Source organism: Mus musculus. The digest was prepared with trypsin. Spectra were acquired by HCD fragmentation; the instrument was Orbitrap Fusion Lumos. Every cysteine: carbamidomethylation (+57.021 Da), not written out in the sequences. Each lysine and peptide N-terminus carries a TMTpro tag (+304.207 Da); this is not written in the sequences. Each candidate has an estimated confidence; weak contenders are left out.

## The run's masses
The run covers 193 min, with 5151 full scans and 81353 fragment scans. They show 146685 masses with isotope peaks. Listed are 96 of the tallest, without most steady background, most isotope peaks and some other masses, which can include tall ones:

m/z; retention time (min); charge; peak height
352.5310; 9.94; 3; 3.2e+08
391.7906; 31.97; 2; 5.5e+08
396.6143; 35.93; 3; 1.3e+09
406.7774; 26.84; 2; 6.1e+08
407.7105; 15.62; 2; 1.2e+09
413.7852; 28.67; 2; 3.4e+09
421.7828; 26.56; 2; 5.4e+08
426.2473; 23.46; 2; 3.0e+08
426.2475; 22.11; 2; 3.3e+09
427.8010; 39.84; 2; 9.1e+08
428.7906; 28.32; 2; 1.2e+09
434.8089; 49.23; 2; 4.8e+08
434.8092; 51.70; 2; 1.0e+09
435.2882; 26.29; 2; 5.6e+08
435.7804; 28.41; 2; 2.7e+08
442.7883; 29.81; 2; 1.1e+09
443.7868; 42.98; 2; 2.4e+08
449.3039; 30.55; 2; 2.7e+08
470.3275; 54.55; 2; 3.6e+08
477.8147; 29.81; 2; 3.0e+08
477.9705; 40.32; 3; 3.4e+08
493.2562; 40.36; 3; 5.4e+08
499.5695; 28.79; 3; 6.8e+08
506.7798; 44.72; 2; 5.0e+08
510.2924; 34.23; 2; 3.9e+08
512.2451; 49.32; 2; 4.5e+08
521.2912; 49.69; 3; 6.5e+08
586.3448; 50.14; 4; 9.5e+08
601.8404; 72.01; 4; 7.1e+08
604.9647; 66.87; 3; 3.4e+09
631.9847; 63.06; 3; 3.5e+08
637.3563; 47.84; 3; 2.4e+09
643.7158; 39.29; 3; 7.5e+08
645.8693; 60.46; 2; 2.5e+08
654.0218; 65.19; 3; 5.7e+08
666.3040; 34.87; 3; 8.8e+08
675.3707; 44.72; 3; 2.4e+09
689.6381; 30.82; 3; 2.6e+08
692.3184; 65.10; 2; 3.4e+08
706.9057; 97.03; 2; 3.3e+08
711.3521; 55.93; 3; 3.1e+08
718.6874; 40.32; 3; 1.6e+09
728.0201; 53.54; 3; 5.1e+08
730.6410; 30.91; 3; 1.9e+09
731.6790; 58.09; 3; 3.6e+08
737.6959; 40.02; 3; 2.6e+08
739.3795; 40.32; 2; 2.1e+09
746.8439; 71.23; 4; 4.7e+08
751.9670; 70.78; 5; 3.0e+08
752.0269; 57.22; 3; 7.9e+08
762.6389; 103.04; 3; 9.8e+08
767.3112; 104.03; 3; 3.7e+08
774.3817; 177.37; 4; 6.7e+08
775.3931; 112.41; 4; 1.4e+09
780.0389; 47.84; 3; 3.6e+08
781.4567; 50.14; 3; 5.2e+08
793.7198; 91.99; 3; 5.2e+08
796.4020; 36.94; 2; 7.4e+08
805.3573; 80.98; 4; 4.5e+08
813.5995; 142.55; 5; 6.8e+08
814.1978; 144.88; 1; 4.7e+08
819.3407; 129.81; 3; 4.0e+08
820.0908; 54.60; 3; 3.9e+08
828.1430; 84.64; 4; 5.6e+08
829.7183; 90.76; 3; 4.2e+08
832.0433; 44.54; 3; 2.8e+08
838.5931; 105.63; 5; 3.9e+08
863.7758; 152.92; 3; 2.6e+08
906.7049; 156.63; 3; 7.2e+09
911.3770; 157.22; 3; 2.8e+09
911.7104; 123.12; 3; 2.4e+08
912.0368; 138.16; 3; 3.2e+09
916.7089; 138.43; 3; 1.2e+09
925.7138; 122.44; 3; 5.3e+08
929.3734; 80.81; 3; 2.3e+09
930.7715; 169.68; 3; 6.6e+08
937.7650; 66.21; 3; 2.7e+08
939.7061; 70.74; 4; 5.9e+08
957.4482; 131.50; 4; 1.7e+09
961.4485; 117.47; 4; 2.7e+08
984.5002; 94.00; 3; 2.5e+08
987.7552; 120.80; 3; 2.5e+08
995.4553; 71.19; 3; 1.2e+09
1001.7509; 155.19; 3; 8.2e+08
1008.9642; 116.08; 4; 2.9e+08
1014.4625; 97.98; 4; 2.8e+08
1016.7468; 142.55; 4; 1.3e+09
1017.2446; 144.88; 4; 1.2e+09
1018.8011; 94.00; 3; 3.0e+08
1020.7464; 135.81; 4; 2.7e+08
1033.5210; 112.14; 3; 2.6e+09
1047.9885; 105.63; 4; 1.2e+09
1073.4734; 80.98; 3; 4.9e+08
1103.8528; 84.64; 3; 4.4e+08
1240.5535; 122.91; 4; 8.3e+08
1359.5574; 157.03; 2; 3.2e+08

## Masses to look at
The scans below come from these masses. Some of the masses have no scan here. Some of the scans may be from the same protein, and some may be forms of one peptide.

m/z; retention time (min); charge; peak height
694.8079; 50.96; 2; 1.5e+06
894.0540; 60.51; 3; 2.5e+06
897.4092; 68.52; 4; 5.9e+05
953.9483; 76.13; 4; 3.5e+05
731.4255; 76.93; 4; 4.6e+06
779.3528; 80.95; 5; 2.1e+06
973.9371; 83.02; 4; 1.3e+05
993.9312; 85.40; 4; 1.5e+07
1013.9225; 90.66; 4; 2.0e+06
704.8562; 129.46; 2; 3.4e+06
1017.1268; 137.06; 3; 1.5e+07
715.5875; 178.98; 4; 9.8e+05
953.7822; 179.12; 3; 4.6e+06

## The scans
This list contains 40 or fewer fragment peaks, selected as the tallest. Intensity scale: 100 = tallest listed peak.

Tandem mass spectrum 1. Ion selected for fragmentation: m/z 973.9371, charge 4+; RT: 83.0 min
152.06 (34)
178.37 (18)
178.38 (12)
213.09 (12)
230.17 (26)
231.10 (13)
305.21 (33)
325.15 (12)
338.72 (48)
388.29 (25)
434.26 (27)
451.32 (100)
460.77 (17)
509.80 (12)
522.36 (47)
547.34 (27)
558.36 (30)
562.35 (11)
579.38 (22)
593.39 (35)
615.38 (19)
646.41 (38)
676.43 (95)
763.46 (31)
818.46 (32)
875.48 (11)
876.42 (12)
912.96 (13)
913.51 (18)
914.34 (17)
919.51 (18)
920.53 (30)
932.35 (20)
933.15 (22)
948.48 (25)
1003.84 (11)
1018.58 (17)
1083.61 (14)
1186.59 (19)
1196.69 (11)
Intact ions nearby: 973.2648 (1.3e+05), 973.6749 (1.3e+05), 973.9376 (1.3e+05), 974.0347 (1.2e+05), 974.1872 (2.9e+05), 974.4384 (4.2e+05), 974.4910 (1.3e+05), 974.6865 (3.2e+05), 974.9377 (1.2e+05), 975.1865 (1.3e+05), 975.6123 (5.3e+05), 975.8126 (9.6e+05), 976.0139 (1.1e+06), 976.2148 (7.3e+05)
Fragment matches:
451.32,y1 +K
579.38,y2 +Q
676.43,y3 +P
338.72,y3²⁺
763.46,y4 +S
1018.58,y7 +PSA
509.80,y7²⁺
434.26,b1 +E
547.34,b2 +L
646.41,b3 +V
818.46,b5 +GD
919.51,b6 +T
562.35,y2-NH3
213.09,internal DP
231.10,internal ET
305.21,intact tag
Putative IDs:
* ELVGDTGS(+79.97)QEGDNEQPSGSETEEDPSASPQK - 45%
* ELVGDTGSQEGDNEQPS(+79.97)GSETEEDPSASPQK - 15%
* ELVGDTGSQEGDNEQPSGS(+79.97)ETEEDPSASPQK - 15%
* ELVGDTGSQEGDNEQPSGSET(+79.97)EEDPSASPQK - 5%
The site of the modification is ambiguous.

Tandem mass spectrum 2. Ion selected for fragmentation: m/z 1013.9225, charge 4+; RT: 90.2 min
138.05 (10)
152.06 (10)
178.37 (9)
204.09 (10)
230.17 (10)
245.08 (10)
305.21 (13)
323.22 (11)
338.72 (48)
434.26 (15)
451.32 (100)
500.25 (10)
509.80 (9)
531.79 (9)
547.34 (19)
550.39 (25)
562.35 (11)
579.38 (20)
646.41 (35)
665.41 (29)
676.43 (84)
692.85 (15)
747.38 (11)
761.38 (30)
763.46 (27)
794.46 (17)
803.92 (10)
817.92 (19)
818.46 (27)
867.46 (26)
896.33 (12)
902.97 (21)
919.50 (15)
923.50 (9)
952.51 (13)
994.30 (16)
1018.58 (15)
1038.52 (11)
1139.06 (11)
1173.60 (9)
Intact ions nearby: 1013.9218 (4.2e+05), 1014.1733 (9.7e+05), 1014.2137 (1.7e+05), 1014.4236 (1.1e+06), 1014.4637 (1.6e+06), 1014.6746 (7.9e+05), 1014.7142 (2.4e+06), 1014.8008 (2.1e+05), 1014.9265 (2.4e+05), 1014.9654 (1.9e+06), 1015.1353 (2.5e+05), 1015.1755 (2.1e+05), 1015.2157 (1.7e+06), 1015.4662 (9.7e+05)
Fragment matches:
451.32,y1 +K
579.38,y2 +Q
676.43,y3 +P
338.72,y3²⁺
763.46,y4 +S
1018.58,y7 +PSA
509.80,y7²⁺
434.26,b1 +E
547.34,b2 +L
646.41,b3 +V
818.46,b5 +GD
919.50,b6 +T
562.35,y2-NH3
1173.60,b9-H3PO4
245.08,internal ED
305.21,intact tag
Putative IDs:
* ELVGDTGS(+79.97)QEGDNEQPS(+79.97)GS(+79.97)ETEEDPSASPQK - 35%
* ELVGDTGS(+79.97)QEGDNEQPS(+79.97)GSET(+79.97)EEDPSASPQK - 15%
* ELVGDTGS(+79.97)QEGDNEQPSGS(+79.97)ET(+79.97)EEDPSASPQK - 15%
* ELVGDTGSQEGDNEQPS(+79.97)GS(+79.97)ET(+79.97)EEDPSASPQK - 10%
The site of the modification is ambiguous.

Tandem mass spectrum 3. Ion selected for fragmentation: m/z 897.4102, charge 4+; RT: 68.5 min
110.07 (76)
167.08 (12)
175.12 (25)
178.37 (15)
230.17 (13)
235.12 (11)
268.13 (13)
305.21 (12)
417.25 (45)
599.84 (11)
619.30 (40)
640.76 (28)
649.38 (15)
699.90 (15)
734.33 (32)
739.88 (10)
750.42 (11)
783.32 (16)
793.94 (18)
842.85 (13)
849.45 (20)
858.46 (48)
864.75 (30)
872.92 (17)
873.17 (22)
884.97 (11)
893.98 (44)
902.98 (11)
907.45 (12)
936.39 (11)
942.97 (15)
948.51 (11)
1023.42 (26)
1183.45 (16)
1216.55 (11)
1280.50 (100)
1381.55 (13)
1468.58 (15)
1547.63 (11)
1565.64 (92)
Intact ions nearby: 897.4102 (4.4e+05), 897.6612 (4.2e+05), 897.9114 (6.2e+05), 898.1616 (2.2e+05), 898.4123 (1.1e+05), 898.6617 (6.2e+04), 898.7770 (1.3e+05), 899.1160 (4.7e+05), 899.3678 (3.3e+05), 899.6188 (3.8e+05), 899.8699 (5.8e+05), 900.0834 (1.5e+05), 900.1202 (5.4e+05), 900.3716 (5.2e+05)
Fragment matches:
175.12,y1 +R
417.25,y3 +LE
619.30,y5 +SD
734.33,y6 +D
936.39,y8 +SD
1023.42,y9 +S
1183.45,y10 +C
1280.50,y11 +P
640.76,y11²⁺
1381.55,y12 +T
1468.58,y13 +S
1565.64,y14 +P
783.32,y14²⁺
907.45,b11²⁺
942.97,b12²⁺ +A
1547.63,y14-H2O
842.85,y15-H2O²⁺
599.84,b6-H3PO4²⁺
649.38,b7-H3PO4²⁺
699.90,b8-H3PO4²⁺
739.88,b8-H2O²⁺
750.42,b9-H3PO4²⁺
793.94,b10-H3PO4²⁺
858.46,b11-H3PO4²⁺
893.98,b12-H3PO4²⁺
872.92,precursor-H3PO4⁴⁺
235.12,internal HP
110.07,H immonium
305.21,intact tag
873.17,precursor-H3PO4⁴⁺ isotope
Putative IDs:
* MKSS(+79.97)SSVTTSEAHPSTPCSSDDSDLER - 30%
* MKS(+79.97)SSSVTTSEAHPSTPCSSDDSDLER - 25%
* MKSSS(+79.97)SVTTSEAHPSTPCSSDDSDLER - 25%
* MKSSSS(+79.97)VTTSEAHPSTPCSSDDSDLER - 20%
The site of the modification is ambiguous.

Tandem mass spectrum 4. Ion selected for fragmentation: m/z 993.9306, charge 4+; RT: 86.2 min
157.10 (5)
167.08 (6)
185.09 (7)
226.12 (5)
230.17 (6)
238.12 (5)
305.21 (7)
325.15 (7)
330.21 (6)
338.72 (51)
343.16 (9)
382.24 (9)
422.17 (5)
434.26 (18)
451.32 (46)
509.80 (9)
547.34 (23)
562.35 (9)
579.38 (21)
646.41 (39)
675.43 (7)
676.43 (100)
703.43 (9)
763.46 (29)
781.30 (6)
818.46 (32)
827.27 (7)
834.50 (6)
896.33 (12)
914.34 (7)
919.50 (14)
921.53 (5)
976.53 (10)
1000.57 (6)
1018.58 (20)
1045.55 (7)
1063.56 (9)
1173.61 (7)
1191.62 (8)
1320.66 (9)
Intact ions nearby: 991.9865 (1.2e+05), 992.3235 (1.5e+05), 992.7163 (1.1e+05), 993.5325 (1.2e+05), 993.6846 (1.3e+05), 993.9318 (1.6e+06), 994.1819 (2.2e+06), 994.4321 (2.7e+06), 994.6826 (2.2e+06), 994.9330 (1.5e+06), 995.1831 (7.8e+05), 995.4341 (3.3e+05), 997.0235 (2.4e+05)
Fragment matches:
451.32,y1 +K
579.38,y2 +Q
676.43,y3 +P
338.72,y3²⁺
763.46,y4 +S
382.24,y4²⁺
834.50,y5 +A
921.53,y6 +S
1018.58,y7 +P
509.80,y7²⁺
434.26,b1 +E
547.34,b2 +L
646.41,b3 +V
703.43,b4 +G
818.46,b5 +D
919.50,b6 +T
976.53,b7 +G
1063.56,b8 +S
1191.62,b9 +Q
1320.66,b10 +E
562.35,y2-NH3
330.21,y3-NH3²⁺
1000.57,y7-H2O
1045.55,b8-H2O
1173.61,b9-H2O
157.10,internal VG
167.08,internal PS-H2O
185.09,internal PS
226.12,internal QP
343.16,internal PSAS
305.21,intact tag
Putative IDs:
* ELVGDTGSQEGDNEQPS(+79.97)GS(+79.97)ETEEDPSASPQK - 50%
* ELVGDTGSQEGDNEQPS(+79.97)GSET(+79.97)EEDPSASPQK - 25%
* ELVGDTGSQEGDNEQPSGS(+79.97)ET(+79.97)EEDPSASPQK - 25%
The site of the modification is ambiguous.

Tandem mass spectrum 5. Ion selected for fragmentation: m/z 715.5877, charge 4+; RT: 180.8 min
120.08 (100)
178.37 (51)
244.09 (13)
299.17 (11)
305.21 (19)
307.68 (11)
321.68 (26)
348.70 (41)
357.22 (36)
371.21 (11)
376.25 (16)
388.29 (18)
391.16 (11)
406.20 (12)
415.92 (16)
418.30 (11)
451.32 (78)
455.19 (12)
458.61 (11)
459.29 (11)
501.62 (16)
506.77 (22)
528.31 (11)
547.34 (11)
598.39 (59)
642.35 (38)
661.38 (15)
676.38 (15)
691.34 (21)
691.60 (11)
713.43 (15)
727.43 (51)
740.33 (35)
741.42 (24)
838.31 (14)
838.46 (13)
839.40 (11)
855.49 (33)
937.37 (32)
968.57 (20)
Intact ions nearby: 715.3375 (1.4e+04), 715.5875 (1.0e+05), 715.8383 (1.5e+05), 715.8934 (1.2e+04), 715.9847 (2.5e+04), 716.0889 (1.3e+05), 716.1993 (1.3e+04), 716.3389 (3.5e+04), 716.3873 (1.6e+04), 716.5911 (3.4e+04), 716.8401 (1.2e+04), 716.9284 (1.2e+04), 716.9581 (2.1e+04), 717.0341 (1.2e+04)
Fragment matches:
451.32,y1 +K
598.39,y2 +F
727.43,y3 +E
855.49,y4 +Q
968.57,y5 +I
376.25,b1 +A
838.31,b4 +T(+79.97)S(+79.97)N
937.37,b5 +V
838.46,y4-NH3
459.29,b2-H3PO4
740.33,b4-H3PO4
839.40,b5-H3PO4
244.09,internal DQ
391.16,internal FDQ
120.08,F immonium
305.21,intact tag
Putative IDs:
* AT(+79.97)S(+79.97)NVFAMFDQSQIQEFK - 99%

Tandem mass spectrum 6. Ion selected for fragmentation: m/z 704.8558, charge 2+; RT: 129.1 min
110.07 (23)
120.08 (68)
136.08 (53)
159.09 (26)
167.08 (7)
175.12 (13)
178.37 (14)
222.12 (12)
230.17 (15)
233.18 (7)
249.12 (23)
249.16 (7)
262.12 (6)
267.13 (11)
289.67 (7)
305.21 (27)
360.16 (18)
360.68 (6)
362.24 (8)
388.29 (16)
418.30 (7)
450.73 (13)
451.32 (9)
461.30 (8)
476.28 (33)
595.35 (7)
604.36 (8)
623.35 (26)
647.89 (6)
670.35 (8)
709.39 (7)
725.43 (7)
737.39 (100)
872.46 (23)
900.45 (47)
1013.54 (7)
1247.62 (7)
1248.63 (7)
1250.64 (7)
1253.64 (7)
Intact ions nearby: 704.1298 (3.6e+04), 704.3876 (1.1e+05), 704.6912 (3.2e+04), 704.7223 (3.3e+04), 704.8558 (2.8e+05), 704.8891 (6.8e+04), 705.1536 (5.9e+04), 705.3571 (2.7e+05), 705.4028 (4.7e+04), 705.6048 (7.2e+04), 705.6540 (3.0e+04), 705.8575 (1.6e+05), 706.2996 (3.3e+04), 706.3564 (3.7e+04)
Fragment matches:
267.13,y2 +FT
362.24,b1 +G
476.28,b2 +N
623.35,b3 +F
737.39,b4 +N
900.45,b5 +Y
1013.54,b6 +I
249.12,y2-H2O
595.35,a3
709.39,a4
872.46,a5
262.12,internal NF
120.08,F immonium
136.08,Y immonium
305.21,intact tag
Putative IDs:
* GNFNYIEFT - 99%

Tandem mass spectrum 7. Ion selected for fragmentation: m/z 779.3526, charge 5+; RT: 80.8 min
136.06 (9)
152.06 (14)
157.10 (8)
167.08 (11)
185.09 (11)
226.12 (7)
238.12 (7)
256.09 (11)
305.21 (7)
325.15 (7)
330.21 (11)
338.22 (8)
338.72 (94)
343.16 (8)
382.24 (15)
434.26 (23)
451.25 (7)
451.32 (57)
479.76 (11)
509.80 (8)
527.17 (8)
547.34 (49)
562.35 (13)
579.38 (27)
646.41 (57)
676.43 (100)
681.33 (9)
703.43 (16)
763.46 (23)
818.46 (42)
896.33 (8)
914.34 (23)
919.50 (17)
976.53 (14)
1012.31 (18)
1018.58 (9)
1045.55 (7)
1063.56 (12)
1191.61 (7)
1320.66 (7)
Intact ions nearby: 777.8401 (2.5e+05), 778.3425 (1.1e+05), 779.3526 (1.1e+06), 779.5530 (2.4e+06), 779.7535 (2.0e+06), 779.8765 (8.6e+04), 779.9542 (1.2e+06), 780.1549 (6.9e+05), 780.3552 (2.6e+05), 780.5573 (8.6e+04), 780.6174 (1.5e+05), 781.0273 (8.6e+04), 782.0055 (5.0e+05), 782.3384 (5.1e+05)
Fragment matches:
451.32,y1 +K
579.38,y2 +Q
676.43,y3 +P
338.72,y3²⁺
763.46,y4 +S
382.24,y4²⁺
1018.58,y7 +PSA
509.80,y7²⁺
434.26,b1 +E
547.34,b2 +L
646.41,b3 +V
703.43,b4 +G
818.46,b5 +D
919.50,b6 +T
976.53,b7 +G
1063.56,b8 +S
1191.61,b9 +Q
1320.66,b10 +E
562.35,y2-NH3
330.21,y3-NH3²⁺
1045.55,b8-H2O
157.10,internal VG
167.08,internal PS-H2O
185.09,internal PS
226.12,internal QP
343.16,internal PSAS
305.21,intact tag
Putative IDs:
* ELVGDTGSQEGDNEQPS(+79.97)GSETEEDPSASPQK - 40%
* ELVGDTGSQEGDNEQPSGS(+79.97)ETEEDPSASPQK - 40%
* ELVGDTGSQEGDNEQPSGSET(+79.97)EEDPSASPQK - 20%
The site of the modification is ambiguous.

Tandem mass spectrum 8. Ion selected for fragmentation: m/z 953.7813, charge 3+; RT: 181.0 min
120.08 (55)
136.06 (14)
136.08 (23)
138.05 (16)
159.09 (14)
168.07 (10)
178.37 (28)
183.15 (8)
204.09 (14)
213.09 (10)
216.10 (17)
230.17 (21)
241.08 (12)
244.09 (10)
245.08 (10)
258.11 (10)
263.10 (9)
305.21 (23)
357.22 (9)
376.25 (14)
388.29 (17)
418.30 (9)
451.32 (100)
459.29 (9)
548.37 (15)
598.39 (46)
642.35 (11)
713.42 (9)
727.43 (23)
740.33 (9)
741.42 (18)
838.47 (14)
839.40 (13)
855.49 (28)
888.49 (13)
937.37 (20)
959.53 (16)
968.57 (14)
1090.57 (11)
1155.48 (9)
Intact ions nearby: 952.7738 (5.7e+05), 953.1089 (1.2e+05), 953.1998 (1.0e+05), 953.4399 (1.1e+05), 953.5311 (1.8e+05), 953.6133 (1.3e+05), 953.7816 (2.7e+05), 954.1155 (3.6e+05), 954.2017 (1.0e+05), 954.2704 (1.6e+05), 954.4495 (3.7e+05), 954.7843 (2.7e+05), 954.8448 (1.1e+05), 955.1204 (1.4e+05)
Same neutral mass as scan 5, at another charge and at about the same time. The peaks in common include that scan's b1, b5, y1, y2, y3, y4 and y5.
Fragment matches:
451.32,y1 +K
598.39,y2 +F
727.43,y3 +E
855.49,y4 +Q
968.57,y5 +I
376.25,b1 +A
937.37,b5
1155.48,b7 +FA
838.47,y4-NH3
459.29,b2-H3PO4
740.33,b4-H3PO4
839.40,b5-H3PO4
216.10,internal QS
244.09,internal DQ
258.11,internal QE
263.10,internal FD
120.08,F immonium
305.21,intact tag
Putative IDs:
* AT(+79.97)S(+79.97)NVFAMFDQSQIQEFK - 99%

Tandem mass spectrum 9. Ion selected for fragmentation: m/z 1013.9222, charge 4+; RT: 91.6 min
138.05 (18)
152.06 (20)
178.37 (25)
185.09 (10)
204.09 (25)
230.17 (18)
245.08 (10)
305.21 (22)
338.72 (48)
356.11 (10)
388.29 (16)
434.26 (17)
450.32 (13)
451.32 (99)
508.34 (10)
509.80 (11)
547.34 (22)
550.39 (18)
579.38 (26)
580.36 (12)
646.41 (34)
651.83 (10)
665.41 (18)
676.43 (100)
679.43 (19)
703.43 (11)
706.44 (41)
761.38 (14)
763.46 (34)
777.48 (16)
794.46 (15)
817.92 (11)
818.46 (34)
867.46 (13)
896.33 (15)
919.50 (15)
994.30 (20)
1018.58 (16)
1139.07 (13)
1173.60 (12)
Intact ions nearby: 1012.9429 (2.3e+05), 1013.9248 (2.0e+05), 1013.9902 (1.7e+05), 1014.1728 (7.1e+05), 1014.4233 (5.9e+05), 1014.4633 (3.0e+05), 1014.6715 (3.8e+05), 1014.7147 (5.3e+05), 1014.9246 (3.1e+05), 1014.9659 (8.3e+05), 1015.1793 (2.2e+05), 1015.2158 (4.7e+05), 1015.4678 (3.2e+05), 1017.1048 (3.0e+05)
Fragment matches:
451.32,y1 +K
579.38,y2 +Q
676.43,y3 +P
338.72,y3²⁺
763.46,y4 +S
1018.58,y7 +PSA
509.80,y7²⁺
434.26,b1 +E
547.34,b2 +L
646.41,b3 +V
703.43,b4 +G
818.46,b5 +D
919.50,b6 +T
1173.60,b9-H3PO4
185.09,internal PS
245.08,internal ED
305.21,intact tag
Putative IDs:
* ELVGDTGS(+79.97)QEGDNEQPS(+79.97)GS(+79.97)ETEEDPSASPQK - 40%
* ELVGDTGS(+79.97)QEGDNEQPS(+79.97)GSET(+79.97)EEDPSASPQK - 20%
* ELVGDTGS(+79.97)QEGDNEQPSGS(+79.97)ET(+79.97)EEDPSASPQK - 20%
The site of the modification is ambiguous.

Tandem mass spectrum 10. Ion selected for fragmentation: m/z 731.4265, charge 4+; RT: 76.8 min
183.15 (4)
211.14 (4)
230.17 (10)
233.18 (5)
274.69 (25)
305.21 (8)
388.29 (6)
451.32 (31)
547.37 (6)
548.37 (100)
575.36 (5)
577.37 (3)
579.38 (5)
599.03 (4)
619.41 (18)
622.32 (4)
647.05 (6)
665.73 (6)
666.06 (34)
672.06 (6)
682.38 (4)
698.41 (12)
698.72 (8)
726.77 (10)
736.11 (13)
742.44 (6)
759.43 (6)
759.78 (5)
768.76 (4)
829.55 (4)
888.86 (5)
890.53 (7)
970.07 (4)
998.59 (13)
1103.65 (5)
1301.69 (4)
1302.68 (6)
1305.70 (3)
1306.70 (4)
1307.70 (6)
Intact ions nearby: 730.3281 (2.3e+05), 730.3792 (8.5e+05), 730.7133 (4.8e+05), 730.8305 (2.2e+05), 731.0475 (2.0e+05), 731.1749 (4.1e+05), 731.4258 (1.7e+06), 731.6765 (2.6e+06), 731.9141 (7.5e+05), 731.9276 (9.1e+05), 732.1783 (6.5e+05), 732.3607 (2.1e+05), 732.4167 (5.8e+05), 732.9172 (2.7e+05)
Fragment matches:
451.32,y1 +K
548.37,y2 +P
274.69,y2²⁺
619.41,y3 +A
829.55,y5 +PL
698.72,b11³⁺
768.76,b13³⁺ +PL
970.07,b10-H3PO4²⁺
998.59,b11-H3PO4²⁺
1103.65,b13-H3PO4²⁺
183.15,internal PL-CO
211.14,internal PL
305.21,intact tag
Putative IDs:
* KVSKQEEAS(+79.97)GGPLAPK - 55%
* KVS(+79.97)KQEEASGGPLAPK - 30%
The site of the modification is ambiguous.

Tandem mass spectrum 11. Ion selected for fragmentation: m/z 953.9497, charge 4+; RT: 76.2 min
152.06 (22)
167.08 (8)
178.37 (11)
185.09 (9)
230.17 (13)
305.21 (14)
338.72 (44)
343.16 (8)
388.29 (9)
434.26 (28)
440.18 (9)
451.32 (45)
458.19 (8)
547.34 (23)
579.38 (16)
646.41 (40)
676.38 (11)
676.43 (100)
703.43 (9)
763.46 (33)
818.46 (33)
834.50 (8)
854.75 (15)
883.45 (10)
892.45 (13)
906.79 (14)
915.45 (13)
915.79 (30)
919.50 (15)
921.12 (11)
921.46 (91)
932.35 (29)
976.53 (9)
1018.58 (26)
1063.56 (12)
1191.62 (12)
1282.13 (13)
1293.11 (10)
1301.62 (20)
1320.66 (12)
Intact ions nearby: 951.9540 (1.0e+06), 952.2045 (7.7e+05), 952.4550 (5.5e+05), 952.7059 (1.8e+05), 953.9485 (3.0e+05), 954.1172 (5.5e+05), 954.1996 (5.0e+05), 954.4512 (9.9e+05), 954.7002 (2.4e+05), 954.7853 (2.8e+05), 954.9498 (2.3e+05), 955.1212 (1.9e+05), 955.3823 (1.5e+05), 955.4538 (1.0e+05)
Fragment matches:
451.32,y1 +K
579.38,y2 +Q
676.43,y3 +P
338.72,y3²⁺
763.46,y4 +S
834.50,y5 +A
1018.58,y7 +PS
434.26,b1 +E
547.34,b2 +L
646.41,b3 +V
703.43,b4 +G
818.46,b5 +D
919.50,b6 +T
976.53,b7 +G
1063.56,b8 +S
1191.62,b9 +Q
1320.66,b10 +E
167.08,internal PS-H2O
185.09,internal PS
343.16,internal PSAS
458.19,internal PSGSE
305.21,intact tag
Putative IDs:
* ELVGDTGSQEGDNEQPSGSETEEDPSASPQK - 99%

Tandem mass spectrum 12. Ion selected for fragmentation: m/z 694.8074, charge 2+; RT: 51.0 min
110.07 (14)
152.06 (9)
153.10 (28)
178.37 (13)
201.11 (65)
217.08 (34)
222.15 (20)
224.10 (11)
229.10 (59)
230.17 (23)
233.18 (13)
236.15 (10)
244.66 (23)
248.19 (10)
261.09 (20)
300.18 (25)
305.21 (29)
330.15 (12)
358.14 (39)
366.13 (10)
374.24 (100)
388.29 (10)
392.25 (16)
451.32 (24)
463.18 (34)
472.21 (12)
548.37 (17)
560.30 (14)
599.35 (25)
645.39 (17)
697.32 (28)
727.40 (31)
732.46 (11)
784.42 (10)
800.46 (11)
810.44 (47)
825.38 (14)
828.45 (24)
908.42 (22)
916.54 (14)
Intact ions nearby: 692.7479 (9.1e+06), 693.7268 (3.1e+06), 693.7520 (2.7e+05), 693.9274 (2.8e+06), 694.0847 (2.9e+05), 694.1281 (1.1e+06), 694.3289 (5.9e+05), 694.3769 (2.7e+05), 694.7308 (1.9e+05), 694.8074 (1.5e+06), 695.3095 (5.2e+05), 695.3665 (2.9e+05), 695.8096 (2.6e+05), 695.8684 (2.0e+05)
Fragment matches:
366.13,y3 +MES
463.18,y4 +P
472.21,b1 +S(+79.97)
697.32,b3 +PQ
825.38,b4 +Q
217.08,y2-H2O
599.35,b3-H3PO4
727.40,b4-H3PO4
828.45,b5-H3PO4
908.42,b5-H2O
330.15,internal TPM
358.14,internal PME
305.21,intact tag
Putative IDs:
* S(+79.97)PQQTPMES - 99%

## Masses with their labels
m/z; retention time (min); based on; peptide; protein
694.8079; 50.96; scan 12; S(+79.97)PQQTPMES; Pwp1
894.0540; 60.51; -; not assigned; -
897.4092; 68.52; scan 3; MKSS(+79.97)SSVTTSEAHPSTPCSSDDSDLER (site uncertain); Vasp
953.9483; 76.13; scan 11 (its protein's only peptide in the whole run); ELVGDTGSQEGDNEQPSGSETEEDPSASPQK; Smim13 (rests on one peptide)
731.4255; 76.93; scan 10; KVSKQEEAS(+79.97)GGPLAPK (site uncertain); Vasp
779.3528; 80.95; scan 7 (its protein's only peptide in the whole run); ELVGDTGSQEGDNEQPS(+79.97)GSETEEDPSASPQK (site uncertain); Smim13 (rests on one peptide)
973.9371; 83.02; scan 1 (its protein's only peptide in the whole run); ELVGDTGS(+79.97)QEGDNEQPSGSETEEDPSASPQK (site uncertain); Smim13 (rests on one peptide)
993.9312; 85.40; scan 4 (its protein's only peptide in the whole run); ELVGDTGSQEGDNEQPS(+79.97)GS(+79.97)ETEEDPSASPQK (site uncertain); Smim13 (rests on one peptide)
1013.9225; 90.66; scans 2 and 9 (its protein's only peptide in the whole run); ELVGDTGS(+79.97)QEGDNEQPS(+79.97)GS(+79.97)ETEEDPSASPQK (only a guess); Smim13, if the peptide is right (rests on one peptide)
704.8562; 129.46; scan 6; GNFNYIEFT; Myl12b
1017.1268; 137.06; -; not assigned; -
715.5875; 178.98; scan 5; AT(+79.97)S(+79.97)NVFAMFDQSQIQEFK; Myl12b (or a close relative)
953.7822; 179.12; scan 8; AT(+79.97)S(+79.97)NVFAMFDQSQIQEFK; Myl12b (or a close relative)

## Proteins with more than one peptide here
- Scans 3 and 10: 2 peptides of Vasodilator-stimulated phosphoprotein (Vasp, P70460). These scans cover residues 233-248 and 315-341 of its 375 residues.
- Scans 5, 6 and 8: 2 peptides of Myosin regulatory light chain 12B (Myl12b, Q3THE2). These scans cover residues 18-35 and 152-160 of its 172 residues. 1 of the peptides could also come from a close relative.